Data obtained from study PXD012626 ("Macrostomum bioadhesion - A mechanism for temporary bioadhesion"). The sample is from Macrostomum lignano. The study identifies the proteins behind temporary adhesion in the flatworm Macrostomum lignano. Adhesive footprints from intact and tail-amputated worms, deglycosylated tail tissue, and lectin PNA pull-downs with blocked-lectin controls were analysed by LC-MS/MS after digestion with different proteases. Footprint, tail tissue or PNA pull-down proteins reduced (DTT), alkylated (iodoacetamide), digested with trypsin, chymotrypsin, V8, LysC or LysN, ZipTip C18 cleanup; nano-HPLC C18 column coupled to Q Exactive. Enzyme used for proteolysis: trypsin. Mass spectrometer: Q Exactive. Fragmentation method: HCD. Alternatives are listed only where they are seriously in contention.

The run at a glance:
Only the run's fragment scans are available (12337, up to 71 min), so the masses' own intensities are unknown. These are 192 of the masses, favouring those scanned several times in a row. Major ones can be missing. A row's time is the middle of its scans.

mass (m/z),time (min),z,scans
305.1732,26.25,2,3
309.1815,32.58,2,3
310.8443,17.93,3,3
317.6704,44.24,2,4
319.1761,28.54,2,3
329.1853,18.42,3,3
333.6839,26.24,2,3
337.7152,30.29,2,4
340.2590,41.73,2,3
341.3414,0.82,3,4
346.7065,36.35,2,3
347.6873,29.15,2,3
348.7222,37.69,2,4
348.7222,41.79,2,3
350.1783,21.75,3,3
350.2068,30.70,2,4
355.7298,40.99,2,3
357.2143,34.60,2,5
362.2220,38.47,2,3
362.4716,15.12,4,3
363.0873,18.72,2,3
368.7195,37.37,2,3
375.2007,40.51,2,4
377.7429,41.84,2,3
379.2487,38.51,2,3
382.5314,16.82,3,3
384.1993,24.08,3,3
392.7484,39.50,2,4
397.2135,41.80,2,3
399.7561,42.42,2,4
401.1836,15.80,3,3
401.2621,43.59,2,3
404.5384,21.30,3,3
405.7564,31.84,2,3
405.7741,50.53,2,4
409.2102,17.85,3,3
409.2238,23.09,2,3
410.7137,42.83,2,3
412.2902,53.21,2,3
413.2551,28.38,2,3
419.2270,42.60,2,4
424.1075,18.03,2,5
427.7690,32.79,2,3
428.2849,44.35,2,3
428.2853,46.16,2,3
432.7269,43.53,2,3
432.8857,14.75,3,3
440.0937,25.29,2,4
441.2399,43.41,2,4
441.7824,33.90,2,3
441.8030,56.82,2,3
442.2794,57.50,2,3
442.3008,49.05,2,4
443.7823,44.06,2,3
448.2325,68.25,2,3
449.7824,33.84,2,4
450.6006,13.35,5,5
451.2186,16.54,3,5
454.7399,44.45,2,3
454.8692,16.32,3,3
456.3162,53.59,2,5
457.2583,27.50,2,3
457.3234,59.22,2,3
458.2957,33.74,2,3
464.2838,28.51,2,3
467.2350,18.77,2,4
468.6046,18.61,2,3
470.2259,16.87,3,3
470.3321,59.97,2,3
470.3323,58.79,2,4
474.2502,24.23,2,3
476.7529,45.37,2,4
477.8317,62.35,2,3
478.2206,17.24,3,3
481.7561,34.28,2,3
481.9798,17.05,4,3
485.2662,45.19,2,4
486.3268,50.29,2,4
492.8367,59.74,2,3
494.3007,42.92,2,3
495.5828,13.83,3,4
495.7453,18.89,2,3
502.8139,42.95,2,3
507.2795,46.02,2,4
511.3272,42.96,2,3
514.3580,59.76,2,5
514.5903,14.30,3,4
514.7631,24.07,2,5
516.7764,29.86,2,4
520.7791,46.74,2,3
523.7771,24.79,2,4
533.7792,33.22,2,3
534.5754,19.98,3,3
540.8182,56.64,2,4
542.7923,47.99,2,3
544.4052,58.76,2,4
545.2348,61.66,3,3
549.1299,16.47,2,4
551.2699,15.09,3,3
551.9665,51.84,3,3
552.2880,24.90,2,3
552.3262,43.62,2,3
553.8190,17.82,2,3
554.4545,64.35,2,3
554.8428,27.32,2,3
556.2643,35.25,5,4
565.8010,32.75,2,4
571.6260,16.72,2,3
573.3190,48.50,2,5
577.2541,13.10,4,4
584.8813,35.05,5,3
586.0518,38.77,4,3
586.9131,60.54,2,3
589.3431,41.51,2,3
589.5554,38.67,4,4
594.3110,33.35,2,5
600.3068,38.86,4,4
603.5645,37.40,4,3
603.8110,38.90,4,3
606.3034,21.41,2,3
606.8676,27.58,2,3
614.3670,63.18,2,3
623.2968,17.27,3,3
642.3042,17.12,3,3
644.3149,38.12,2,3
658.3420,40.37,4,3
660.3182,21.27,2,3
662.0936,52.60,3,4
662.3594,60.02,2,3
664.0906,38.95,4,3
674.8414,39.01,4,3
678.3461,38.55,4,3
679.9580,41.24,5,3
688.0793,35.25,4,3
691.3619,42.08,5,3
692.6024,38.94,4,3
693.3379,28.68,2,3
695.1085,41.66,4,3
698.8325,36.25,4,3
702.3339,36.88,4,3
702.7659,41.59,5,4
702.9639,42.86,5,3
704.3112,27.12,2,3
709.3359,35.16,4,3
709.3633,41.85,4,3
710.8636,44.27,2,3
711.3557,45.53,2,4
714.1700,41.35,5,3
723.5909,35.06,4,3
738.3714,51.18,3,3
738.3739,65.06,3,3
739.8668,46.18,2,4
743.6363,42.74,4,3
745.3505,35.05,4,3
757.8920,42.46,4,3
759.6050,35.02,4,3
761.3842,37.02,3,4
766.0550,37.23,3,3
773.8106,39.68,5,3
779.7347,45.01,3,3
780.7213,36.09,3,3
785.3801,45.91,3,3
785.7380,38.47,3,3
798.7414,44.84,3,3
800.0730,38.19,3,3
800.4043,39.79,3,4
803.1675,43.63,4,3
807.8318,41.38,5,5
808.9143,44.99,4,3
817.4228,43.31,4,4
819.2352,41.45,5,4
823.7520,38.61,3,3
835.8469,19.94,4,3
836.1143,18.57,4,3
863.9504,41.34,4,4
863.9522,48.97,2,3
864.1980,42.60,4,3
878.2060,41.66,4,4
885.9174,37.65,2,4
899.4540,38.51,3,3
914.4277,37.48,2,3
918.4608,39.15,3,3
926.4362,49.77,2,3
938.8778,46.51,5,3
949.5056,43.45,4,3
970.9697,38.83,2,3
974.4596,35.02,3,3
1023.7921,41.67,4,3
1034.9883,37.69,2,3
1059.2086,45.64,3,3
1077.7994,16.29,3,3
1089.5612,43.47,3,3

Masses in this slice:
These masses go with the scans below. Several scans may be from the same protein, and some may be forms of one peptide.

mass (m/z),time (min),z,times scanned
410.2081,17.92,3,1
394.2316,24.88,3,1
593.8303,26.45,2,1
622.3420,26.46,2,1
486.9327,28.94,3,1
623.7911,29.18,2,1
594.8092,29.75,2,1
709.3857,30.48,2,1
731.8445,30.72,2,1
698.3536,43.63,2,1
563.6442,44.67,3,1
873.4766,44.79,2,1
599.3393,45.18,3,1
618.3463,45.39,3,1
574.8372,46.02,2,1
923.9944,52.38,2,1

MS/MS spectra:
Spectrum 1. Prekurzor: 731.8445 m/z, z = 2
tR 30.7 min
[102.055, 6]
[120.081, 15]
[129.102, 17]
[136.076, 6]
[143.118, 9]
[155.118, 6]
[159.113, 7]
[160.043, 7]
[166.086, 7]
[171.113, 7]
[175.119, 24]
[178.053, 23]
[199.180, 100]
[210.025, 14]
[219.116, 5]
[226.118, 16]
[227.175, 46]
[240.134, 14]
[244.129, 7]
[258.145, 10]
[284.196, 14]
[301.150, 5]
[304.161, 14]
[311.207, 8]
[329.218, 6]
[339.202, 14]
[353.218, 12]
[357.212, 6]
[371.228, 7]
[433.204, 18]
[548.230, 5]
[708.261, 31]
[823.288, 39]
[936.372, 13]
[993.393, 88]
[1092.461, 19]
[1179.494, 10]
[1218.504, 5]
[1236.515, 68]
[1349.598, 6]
Match: ILGSVGIDC(cam)DEER, probability 99%
From: Large ribosomal subunit protein P2 (BOX15_Mlig024093g1, A0A267EPU5)
Explained peaks: [(102.055, "Imm-E"), (143.118, "int(LG-CO)"), (171.113, "int(LG)"), (175.119, "y1+"), (199.180, "a2+"), (226.118, "int(GSV-H2O)"), (227.175, "b2+"), (240.134, "int(LGS-H2O)"), (244.129, "int(GSV)"), (258.145, "int(LGS)"), (284.196, "b3+"), (301.150, "int(GSVG)"), (304.161, "y2+"), (353.218, "b4-H2O+"), (357.212, "int(LGSV)"), (371.228, "b4+"), (433.204, "y3+"), (548.230, "y4+"), (708.261, "y5+"), (823.288, "y6+"), (936.372, "y7+"), (993.393, "y8+"), (1092.461, "y9+"), (1179.494, "y10+"), (1218.504, "y11-H2O+"), (1236.515, "y11+"), (1349.598, "y12+")]

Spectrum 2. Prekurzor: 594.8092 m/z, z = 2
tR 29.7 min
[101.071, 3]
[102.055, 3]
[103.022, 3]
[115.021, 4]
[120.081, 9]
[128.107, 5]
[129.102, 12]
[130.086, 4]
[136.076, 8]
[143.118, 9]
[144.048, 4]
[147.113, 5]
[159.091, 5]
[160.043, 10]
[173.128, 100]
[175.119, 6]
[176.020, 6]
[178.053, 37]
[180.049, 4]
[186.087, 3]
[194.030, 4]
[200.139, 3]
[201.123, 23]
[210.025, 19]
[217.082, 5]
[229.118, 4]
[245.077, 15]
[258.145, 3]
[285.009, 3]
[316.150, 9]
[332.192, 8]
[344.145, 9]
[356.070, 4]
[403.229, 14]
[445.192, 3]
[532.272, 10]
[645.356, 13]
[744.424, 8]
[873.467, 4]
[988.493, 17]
Match: SIDEVIEAGQK, probability 99%
From: Large ribosomal subunit protein P2 (BOX15_Mlig024093g1, A0A267EPU5)
Explained peaks: [(101.071, "Imm-Q"), (102.055, "Imm-E"), (129.102, "y1-H2O+"), (130.086, "y1-NH3+"), (147.113, "y1+"), (173.128, "a2+"), (186.087, "int(GQ)"), (201.123, "b2+"), (217.082, "int(DE-CO)"), (229.118, "int(ID)"), (245.077, "int(DE)"), (258.145, "y2-NH3+"), (316.150, "b3+"), (332.192, "y3+"), (344.145, "int(DEV)"), (403.229, "y4+"), (445.192, "b4+"), (532.272, "y5+"), (645.356, "y6+"), (744.424, "y7+"), (873.467, "y8+"), (988.493, "y9+")]

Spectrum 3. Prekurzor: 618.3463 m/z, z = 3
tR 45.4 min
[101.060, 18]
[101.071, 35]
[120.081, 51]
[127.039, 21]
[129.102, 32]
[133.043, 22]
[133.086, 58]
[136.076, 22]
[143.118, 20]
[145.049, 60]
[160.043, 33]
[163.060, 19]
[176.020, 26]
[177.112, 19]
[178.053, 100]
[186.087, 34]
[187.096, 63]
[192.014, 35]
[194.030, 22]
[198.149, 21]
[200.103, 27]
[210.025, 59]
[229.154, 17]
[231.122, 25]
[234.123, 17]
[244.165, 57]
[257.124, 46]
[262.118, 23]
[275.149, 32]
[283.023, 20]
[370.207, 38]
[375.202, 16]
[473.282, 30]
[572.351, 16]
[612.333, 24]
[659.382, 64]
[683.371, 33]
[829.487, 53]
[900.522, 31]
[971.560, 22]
Match: (cam)-AGAILEAAQAAGLSVANLR, probability 75%; else something else, probability 25%
From: DM10 domain-containing protein (A0A1I8GUN8), if the peptide is right
Explained peaks: [(101.071, "a1+"), (186.087, "b2+"), (200.103, "int(AAG)"), (257.124, "b3+"), (370.207, "b4+"), (473.282, "y4+"), (572.351, "y5+"), (612.333, "b6+"), (659.382, "y6+"), (683.371, "b7+"), (829.487, "y8+"), (900.522, "y9+"), (971.560, "y10+")]

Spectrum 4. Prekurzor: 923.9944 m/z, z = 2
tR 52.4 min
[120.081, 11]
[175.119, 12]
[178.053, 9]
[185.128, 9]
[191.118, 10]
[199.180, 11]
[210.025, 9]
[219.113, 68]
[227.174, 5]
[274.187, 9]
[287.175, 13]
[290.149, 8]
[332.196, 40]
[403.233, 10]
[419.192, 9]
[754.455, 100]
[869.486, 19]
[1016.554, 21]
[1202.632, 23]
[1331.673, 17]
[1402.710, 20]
Match: FALIAEWFDPQAAIVR, probability 99%
From: DM10 domain-containing protein (A0A1I8GUN8)
Explained peaks: [(120.081, "Imm-F"), (175.119, "y1+"), (185.128, "int(AL)"), (191.118, "a2+"), (199.180, "int(LI-CO)"), (219.113, "b2+"), (227.174, "int(LI)"), (274.187, "y2+"), (332.196, "b3+"), (754.455, "y7+"), (869.486, "y8+"), (1016.554, "y9+"), (1202.632, "y10+"), (1331.673, "y11+"), (1402.710, "y12+")]

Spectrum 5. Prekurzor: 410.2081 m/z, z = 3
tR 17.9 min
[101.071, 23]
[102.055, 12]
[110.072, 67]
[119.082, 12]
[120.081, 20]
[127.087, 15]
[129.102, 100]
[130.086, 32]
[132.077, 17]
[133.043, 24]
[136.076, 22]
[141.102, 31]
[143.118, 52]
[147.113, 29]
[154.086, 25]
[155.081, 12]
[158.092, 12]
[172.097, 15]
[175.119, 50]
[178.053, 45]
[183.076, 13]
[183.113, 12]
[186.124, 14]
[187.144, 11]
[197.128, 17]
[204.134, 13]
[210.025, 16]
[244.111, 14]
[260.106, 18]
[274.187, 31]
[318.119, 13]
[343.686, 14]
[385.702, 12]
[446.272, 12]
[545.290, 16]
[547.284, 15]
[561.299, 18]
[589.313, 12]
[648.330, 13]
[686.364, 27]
Match: HEC(cam)LKDTVAR, probability 90%
From: Phosphoglycerate mutase (BOX15_Mlig015371g1, A0A267EKS2)
Explained peaks: [(102.055, "Imm-E"), (110.072, "Imm-H"), (133.043, "Imm-C(cam)"), (158.092, "y1-NH3+"), (175.119, "y1+"), (446.272, "y4+"), (561.299, "y5+")]

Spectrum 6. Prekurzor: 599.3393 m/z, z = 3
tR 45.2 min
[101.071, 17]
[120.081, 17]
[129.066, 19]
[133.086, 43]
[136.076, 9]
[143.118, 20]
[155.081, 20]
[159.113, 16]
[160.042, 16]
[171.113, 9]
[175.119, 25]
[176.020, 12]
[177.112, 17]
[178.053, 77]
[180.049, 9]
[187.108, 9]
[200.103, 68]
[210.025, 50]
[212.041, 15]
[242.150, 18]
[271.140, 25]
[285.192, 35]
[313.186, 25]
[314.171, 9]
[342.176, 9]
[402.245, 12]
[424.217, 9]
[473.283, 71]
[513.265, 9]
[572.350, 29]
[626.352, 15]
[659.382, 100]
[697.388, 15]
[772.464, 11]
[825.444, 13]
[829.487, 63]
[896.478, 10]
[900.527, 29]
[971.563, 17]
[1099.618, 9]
Match: AGAILEAAQAAGLSVANLR, probability 99%
From: DM10 domain-containing protein (A0A1I8GUN8)
Explained peaks: [(101.071, "a2+"), (129.066, "b2+"), (143.118, "int(GL-CO)"), (159.113, "int(SV-CO)"), (171.113, "int(GL)"), (175.119, "y1+"), (187.108, "int(SV)"), (200.103, "b3+"), (242.150, "int(GAI)"), (271.140, "int(AAQ)"), (285.192, "a4+"), (313.186, "b4+"), (314.171, "int(LEA)"), (342.176, "int(AAQA)"), (402.245, "y3+"), (473.283, "y4+"), (572.350, "y5+"), (626.352, "b7+"), (659.382, "y6+"), (697.388, "b8+"), (772.464, "y7+"), (825.444, "b9+"), (829.487, "y8+"), (896.478, "b10+"), (900.527, "y9+"), (971.563, "y10+"), (1099.618, "y11+")]

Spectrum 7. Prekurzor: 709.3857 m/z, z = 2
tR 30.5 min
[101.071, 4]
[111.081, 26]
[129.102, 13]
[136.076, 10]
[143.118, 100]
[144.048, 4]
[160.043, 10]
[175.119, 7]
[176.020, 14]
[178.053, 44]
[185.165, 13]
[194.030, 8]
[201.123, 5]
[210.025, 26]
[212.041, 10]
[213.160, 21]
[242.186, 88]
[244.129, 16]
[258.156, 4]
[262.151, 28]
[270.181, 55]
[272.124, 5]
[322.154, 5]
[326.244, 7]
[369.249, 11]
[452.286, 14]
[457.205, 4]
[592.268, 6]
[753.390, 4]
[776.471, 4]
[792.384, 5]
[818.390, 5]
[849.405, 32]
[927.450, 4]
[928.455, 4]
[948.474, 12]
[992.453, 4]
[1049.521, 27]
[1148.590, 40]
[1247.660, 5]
Match: (cam)-IVVTVGTVTNDSR, probability 80%; else something else, probability 20%
From: Ribosomal_L18e/L15P domain-containing protein (A0A1I8I563), if the peptide is right
Explained peaks: [(143.118, "a1+"), (175.119, "y1+"), (201.123, "int(VT)"), (242.186, "a2+"), (262.151, "y2+"), (270.181, "b2+"), (369.249, "b3+"), (452.286, "b4-H2O+"), (592.268, "y5+"), (792.384, "y7+"), (849.405, "y8+"), (948.474, "y9+"), (1049.521, "y10+"), (1148.590, "y11+"), (1247.660, "y12+")]

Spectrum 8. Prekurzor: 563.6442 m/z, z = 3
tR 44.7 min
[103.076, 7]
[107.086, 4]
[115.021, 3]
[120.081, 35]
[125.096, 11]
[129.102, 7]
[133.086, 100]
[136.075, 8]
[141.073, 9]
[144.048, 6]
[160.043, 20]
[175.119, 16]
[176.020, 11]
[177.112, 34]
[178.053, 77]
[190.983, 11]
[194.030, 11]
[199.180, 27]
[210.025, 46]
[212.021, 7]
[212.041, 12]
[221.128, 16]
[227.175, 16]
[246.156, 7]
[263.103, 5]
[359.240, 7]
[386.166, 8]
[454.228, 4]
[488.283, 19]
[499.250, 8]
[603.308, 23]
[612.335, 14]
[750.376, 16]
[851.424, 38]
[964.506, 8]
Match: LLAAGGEIITFDELAR, probability 99%
From: Ribosomal_L18e/L15P domain-containing protein (A0A1I8I563)
Explained peaks: [(120.081, "Imm-F"), (175.119, "y1+"), (199.180, "a2+"), (227.175, "b2+"), (246.156, "y2+"), (359.240, "y3+"), (488.283, "y4+"), (603.308, "y5+"), (612.335, "b7+"), (750.376, "y6+"), (851.424, "y7+"), (964.506, "y8+")]

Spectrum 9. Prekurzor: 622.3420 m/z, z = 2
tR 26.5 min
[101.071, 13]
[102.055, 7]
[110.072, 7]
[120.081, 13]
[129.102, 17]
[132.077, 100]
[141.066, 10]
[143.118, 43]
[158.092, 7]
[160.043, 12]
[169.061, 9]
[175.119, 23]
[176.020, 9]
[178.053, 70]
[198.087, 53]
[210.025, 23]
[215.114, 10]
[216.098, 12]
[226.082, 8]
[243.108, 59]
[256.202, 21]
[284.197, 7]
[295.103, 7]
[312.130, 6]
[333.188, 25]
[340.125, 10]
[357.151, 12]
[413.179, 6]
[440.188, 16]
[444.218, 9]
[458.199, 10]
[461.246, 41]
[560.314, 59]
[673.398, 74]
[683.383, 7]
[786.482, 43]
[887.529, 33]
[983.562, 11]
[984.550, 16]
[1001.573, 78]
Match: (cam)-GQNTLLVQGTR, probability 55%; else something else, probability 45%
From: Ribosomal_L18e/L15P domain-containing protein (A0A1I8I563), if the peptide is right
Explained peaks: [(101.071, "Imm-Q"), (158.092, "y1-NH3+"), (175.119, "y1+"), (198.087, "int(NT-H2O)"), (215.114, "a2+"), (216.098, "int(NT)"), (226.082, "b2-NH3+"), (243.108, "b2+"), (333.188, "y3+"), (340.125, "b3-NH3+"), (357.151, "b3+"), (440.188, "b4-H2O+"), (444.218, "y4-NH3+"), (458.199, "b4+"), (461.246, "y4+"), (560.314, "y5+"), (673.398, "y6+"), (786.482, "y7+"), (887.529, "y8+"), (983.562, "y9-H2O+"), (984.550, "y9-NH3+"), (1001.573, "y9+")]

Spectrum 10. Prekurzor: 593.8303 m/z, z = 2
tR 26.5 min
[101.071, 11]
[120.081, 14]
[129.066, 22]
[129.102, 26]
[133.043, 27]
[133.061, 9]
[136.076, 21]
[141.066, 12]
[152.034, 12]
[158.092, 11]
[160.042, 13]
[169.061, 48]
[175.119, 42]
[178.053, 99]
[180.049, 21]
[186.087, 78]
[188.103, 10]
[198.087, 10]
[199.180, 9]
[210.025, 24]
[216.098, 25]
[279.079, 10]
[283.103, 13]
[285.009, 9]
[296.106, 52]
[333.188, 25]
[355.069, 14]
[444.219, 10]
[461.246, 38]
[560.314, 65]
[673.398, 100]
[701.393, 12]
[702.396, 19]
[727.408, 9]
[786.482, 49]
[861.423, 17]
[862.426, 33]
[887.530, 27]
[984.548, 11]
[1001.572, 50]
Match: GQNTLLVQGTR, probability 99%
From: Ribosomal_L18e/L15P domain-containing protein (A0A1I8I563)
Explained peaks: [(101.071, "Imm-Q"), (158.092, "a2+"), (169.061, "b2-NH3+"), (175.119, "y1+"), (186.087, "b2+"), (188.103, "int(NT-CO)"), (198.087, "int(NT-H2O)"), (216.098, "int(NT)"), (283.103, "b3-NH3+"), (333.188, "y3+"), (444.219, "y4-NH3+"), (461.246, "y4+"), (560.314, "y5+"), (673.398, "y6+"), (786.482, "y7+"), (887.530, "y8+"), (984.548, "y9-NH3+"), (1001.572, "y9+")]

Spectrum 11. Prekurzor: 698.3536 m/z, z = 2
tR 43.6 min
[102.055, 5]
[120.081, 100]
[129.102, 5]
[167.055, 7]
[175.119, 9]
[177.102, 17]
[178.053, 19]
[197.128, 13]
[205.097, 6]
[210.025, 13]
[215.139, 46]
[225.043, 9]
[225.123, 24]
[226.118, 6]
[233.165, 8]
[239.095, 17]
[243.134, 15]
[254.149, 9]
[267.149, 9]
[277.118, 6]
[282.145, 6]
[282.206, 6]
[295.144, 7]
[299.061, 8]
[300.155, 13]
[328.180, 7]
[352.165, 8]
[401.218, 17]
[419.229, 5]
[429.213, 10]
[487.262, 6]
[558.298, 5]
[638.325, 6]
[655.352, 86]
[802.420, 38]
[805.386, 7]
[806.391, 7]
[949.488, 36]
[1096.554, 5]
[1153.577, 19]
Match: ELGFFFPASGPAR, probability 99%
From: DM10 domain-containing protein (A0A1I8GUN8)
Explained peaks: [(102.055, "a1+"), (120.081, "Imm-F"), (175.119, "y1+"), (177.102, "int(GF-CO)"), (205.097, "int(GF)"), (215.139, "a2+"), (225.123, "b2-H2O+"), (226.118, "int(GPA)"), (243.134, "b2+"), (267.149, "int(FF-CO)"), (282.145, "b3-H2O+"), (295.144, "int(FF)"), (300.155, "b3+"), (328.180, "y7++"), (352.165, "int(GFF)"), (429.213, "b4-H2O+"), (487.262, "y5+"), (558.298, "y6+"), (638.325, "y7-NH3+"), (655.352, "y7+"), (802.420, "y8+"), (949.488, "y9+"), (1096.554, "y10+"), (1153.577, "y11+")]

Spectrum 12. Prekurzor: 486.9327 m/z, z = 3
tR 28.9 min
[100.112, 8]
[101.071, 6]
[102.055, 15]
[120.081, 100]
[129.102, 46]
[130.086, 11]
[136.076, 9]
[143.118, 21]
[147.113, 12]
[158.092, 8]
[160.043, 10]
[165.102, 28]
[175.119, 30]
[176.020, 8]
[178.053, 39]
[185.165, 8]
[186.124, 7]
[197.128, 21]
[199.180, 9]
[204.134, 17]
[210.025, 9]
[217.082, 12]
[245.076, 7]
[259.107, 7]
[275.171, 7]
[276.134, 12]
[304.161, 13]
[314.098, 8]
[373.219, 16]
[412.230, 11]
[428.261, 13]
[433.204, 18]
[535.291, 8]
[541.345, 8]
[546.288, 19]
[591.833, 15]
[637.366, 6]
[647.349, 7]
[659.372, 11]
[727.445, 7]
Match: FQLANVRPEGAAGK as its M+1 isotope, probability 90%
From: Uncharacterized protein (BOX15_Mlig017562g1, A0A267ENM9)
Explained peaks: [(101.071, "Imm-Q"), (102.055, "Imm-E"), (120.081, "Imm-F"), (129.102, "y1-H2O+"), (130.086, "y1-NH3+"), (147.113, "y1+"), (186.124, "y2-H2O+"), (204.134, "y2+"), (259.107, "b2-NH3+"), (275.171, "y3+"), (276.134, "b2+"), (535.291, "y11++"), (591.833, "y12++")]

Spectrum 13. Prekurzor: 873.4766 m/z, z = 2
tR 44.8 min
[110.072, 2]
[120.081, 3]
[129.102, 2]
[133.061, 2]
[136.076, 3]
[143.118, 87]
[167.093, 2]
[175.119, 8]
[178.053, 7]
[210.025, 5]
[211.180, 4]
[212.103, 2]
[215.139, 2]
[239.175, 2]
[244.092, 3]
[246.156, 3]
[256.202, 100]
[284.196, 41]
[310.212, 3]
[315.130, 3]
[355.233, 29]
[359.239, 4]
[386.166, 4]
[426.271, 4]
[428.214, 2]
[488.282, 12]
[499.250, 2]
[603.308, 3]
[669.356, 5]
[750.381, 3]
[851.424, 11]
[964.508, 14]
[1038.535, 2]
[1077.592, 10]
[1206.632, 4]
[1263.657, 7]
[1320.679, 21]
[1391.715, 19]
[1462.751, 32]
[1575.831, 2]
Compared with scan 8, the neutral mass is about 57.03 Da heavier. Recurring here: scan 8's y1+, y2+, y3+, y4+, y5+, y6+, y7+ and y8+. Shifted by that mass: that scan's b2+ to 284.196, b7+ to 669.356.
Match: (cam)-LLAAGGEIITFDELAR, probability 85%; else something else, probability 15%
From: Ribosomal_L18e/L15P domain-containing protein (A0A1I8I563)
Explained peaks: [(120.081, "Imm-F"), (143.118, "a1+"), (175.119, "y1+"), (215.139, "int(IT)"), (244.092, "int(GGE)"), (246.156, "y2+"), (256.202, "a2+"), (284.196, "b2+"), (315.130, "int(AGGE)"), (355.233, "b3+"), (359.239, "y3+"), (426.271, "b4+"), (488.282, "y4+"), (603.308, "y5+"), (669.356, "b7+"), (750.381, "y6+"), (851.424, "y7+"), (964.508, "y8+"), (1077.592, "y9+"), (1206.632, "y10+"), (1263.657, "y11+"), (1320.679, "y12+"), (1391.715, "y13+"), (1462.751, "y14+"), (1575.831, "y15+")]

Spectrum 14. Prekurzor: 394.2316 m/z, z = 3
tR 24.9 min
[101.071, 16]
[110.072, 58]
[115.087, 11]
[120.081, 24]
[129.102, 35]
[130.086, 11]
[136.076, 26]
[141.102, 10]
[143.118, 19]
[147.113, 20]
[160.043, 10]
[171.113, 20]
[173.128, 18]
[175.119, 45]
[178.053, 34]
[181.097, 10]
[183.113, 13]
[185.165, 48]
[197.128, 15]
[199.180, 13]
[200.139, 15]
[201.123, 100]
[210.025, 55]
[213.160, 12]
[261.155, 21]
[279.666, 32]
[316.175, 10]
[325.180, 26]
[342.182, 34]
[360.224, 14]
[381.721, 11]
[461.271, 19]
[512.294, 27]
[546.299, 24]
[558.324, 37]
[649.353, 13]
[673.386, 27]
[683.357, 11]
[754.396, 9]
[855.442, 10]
Match: VLITAHGNSLR, probability 99%
From: Phosphoglycerate mutase (BOX15_Mlig015371g1, A0A267EKS2)
Explained peaks: [(110.072, "Imm-H"), (175.119, "y1+"), (185.165, "a2+"), (213.160, "b2+"), (342.182, "y6++"), (546.299, "y5+"), (683.357, "y6+"), (754.396, "y7+"), (855.442, "y8+")]

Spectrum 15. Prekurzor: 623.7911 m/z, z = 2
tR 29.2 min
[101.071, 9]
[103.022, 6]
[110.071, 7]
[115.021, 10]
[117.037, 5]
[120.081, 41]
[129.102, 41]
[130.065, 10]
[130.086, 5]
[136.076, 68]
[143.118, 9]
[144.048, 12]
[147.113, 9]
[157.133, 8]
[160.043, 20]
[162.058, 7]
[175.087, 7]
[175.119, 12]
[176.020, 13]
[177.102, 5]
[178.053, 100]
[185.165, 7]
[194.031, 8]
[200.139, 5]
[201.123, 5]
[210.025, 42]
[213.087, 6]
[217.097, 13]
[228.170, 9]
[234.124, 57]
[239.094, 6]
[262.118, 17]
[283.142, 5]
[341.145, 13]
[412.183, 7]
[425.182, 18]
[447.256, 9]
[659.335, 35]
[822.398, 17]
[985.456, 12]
Match: NFYYPDQATK, probability 99%
From: Uncharacterized protein (BOX15_Mlig017562g1, A0A267ENM9)
Explained peaks: [(101.071, "Imm-Q"), (120.081, "Imm-F"), (129.102, "y1-H2O+"), (130.086, "y1-NH3+"), (136.076, "Imm-Y"), (147.113, "y1+"), (213.087, "int(PD)"), (234.124, "a2+"), (262.118, "b2+"), (341.145, "int(PDQ)"), (412.183, "int(PDQA)"), (425.182, "b3+"), (447.256, "y4+"), (659.335, "y6+"), (822.398, "y7+"), (985.456, "y8+")]

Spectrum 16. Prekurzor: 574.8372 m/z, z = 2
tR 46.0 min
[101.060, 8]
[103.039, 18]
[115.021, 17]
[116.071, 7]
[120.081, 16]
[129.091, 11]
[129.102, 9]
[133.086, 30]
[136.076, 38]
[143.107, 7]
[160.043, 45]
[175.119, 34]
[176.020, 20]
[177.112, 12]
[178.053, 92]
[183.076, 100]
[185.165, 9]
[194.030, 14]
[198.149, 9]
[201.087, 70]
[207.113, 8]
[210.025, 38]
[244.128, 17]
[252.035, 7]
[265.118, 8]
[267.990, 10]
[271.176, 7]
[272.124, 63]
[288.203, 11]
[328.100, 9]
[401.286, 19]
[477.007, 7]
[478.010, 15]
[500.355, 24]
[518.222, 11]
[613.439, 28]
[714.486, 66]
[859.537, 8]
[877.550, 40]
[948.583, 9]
Match: (ac)-SAAYTLVLIR, probability 99%
From: Phosphoglycerate mutase (BOX15_Mlig015371g1, A0A267EKS2)
Explained peaks: [(136.076, "Imm-Y"), (175.119, "y1+"), (183.076, "b2-H2O+"), (201.087, "b2+"), (244.128, "a3+"), (265.118, "int(YT)"), (271.176, "y2-NH3+"), (272.124, "b3+"), (288.203, "y2+"), (401.286, "y3+"), (500.355, "y4+"), (518.222, "b5-H2O+"), (613.439, "y5+"), (714.486, "y6+"), (859.537, "y7-H2O+"), (877.550, "y7+"), (948.583, "y8+")]

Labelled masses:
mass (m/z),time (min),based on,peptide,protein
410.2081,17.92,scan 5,HEC(cam)LKDTVAR,Phosphoglycerate mutase (A0A267EKS2)
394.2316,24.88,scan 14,VLITAHGNSLR,Phosphoglycerate mutase (A0A267EKS2)
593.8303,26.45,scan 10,GQNTLLVQGTR,Ribosomal_L18e/L15P domain-containing protein (A0A1I8I563)
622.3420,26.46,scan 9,(cam)-GQNTLLVQGTR (uncertain),"Ribosomal_L18e/L15P domain-containing protein (A0A1I8I563), if the peptide is right"
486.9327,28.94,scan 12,FQLANVRPEGAAGK as its M+1 isotope,Uncharacterized protein (A0A267ENM9)
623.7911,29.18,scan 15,NFYYPDQATK,Uncharacterized protein (A0A267ENM9)
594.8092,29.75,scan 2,SIDEVIEAGQK,Large ribosomal subunit protein P2 (A0A267EPU5)
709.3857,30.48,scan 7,(cam)-IVVTVGTVTNDSR (uncertain),"Ribosomal_L18e/L15P domain-containing protein (A0A1I8I563), if the peptide is right"
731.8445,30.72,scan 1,ILGSVGIDC(cam)DEER,Large ribosomal subunit protein P2 (A0A267EPU5)
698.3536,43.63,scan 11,ELGFFFPASGPAR,DM10 domain-containing protein (A0A1I8GUN8)
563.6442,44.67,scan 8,LLAAGGEIITFDELAR,Ribosomal_L18e/L15P domain-containing protein (A0A1I8I563)
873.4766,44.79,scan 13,(cam)-LLAAGGEIITFDELAR,Ribosomal_L18e/L15P domain-containing protein (A0A1I8I563)
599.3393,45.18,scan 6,AGAILEAAQAAGLSVANLR,DM10 domain-containing protein (A0A1I8GUN8)
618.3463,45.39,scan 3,(cam)-AGAILEAAQAAGLSVANLR (uncertain),"DM10 domain-containing protein (A0A1I8GUN8), if the peptide is right"
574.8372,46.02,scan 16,(ac)-SAAYTLVLIR,Phosphoglycerate mutase (A0A267EKS2)
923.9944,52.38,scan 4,FALIAEWFDPQAAIVR,DM10 domain-containing protein (A0A1I8GUN8)

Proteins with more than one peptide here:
- Scans 1 and 2: 2 peptides of Large ribosomal subunit protein P2 (BOX15_Mlig024093g1, A0A267EPU5). These scans cover residues 46-58 and 70-80 of its 130 residues.
- Scans 4, 6 and 11: 3 peptides of DM10 domain-containing protein (A0A1I8GUN8). These scans cover residues 89-104, 188-206 and 280-292 of its 811 residues. Scan 3 may belong here too.
- Scans 5, 14 and 16: 3 peptides of Phosphoglycerate mutase (BOX15_Mlig015371g1, A0A267EKS2). These scans cover residues 9-18, 159-168 and 187-197 of its 258 residues.
- Scans 8, 10 and 13: 2 peptides of Ribosomal_L18e/L15P domain-containing protein (A0A1I8I563). These scans cover residues 127-142 and 147-157 of its 1142 residues. Scans 7 and 9 may belong here too.
- Scans 12 and 15: 2 peptides of Uncharacterized protein (BOX15_Mlig017562g1, A0A267ENM9). These scans cover residues 124-137 and 263-272 of its 906 residues.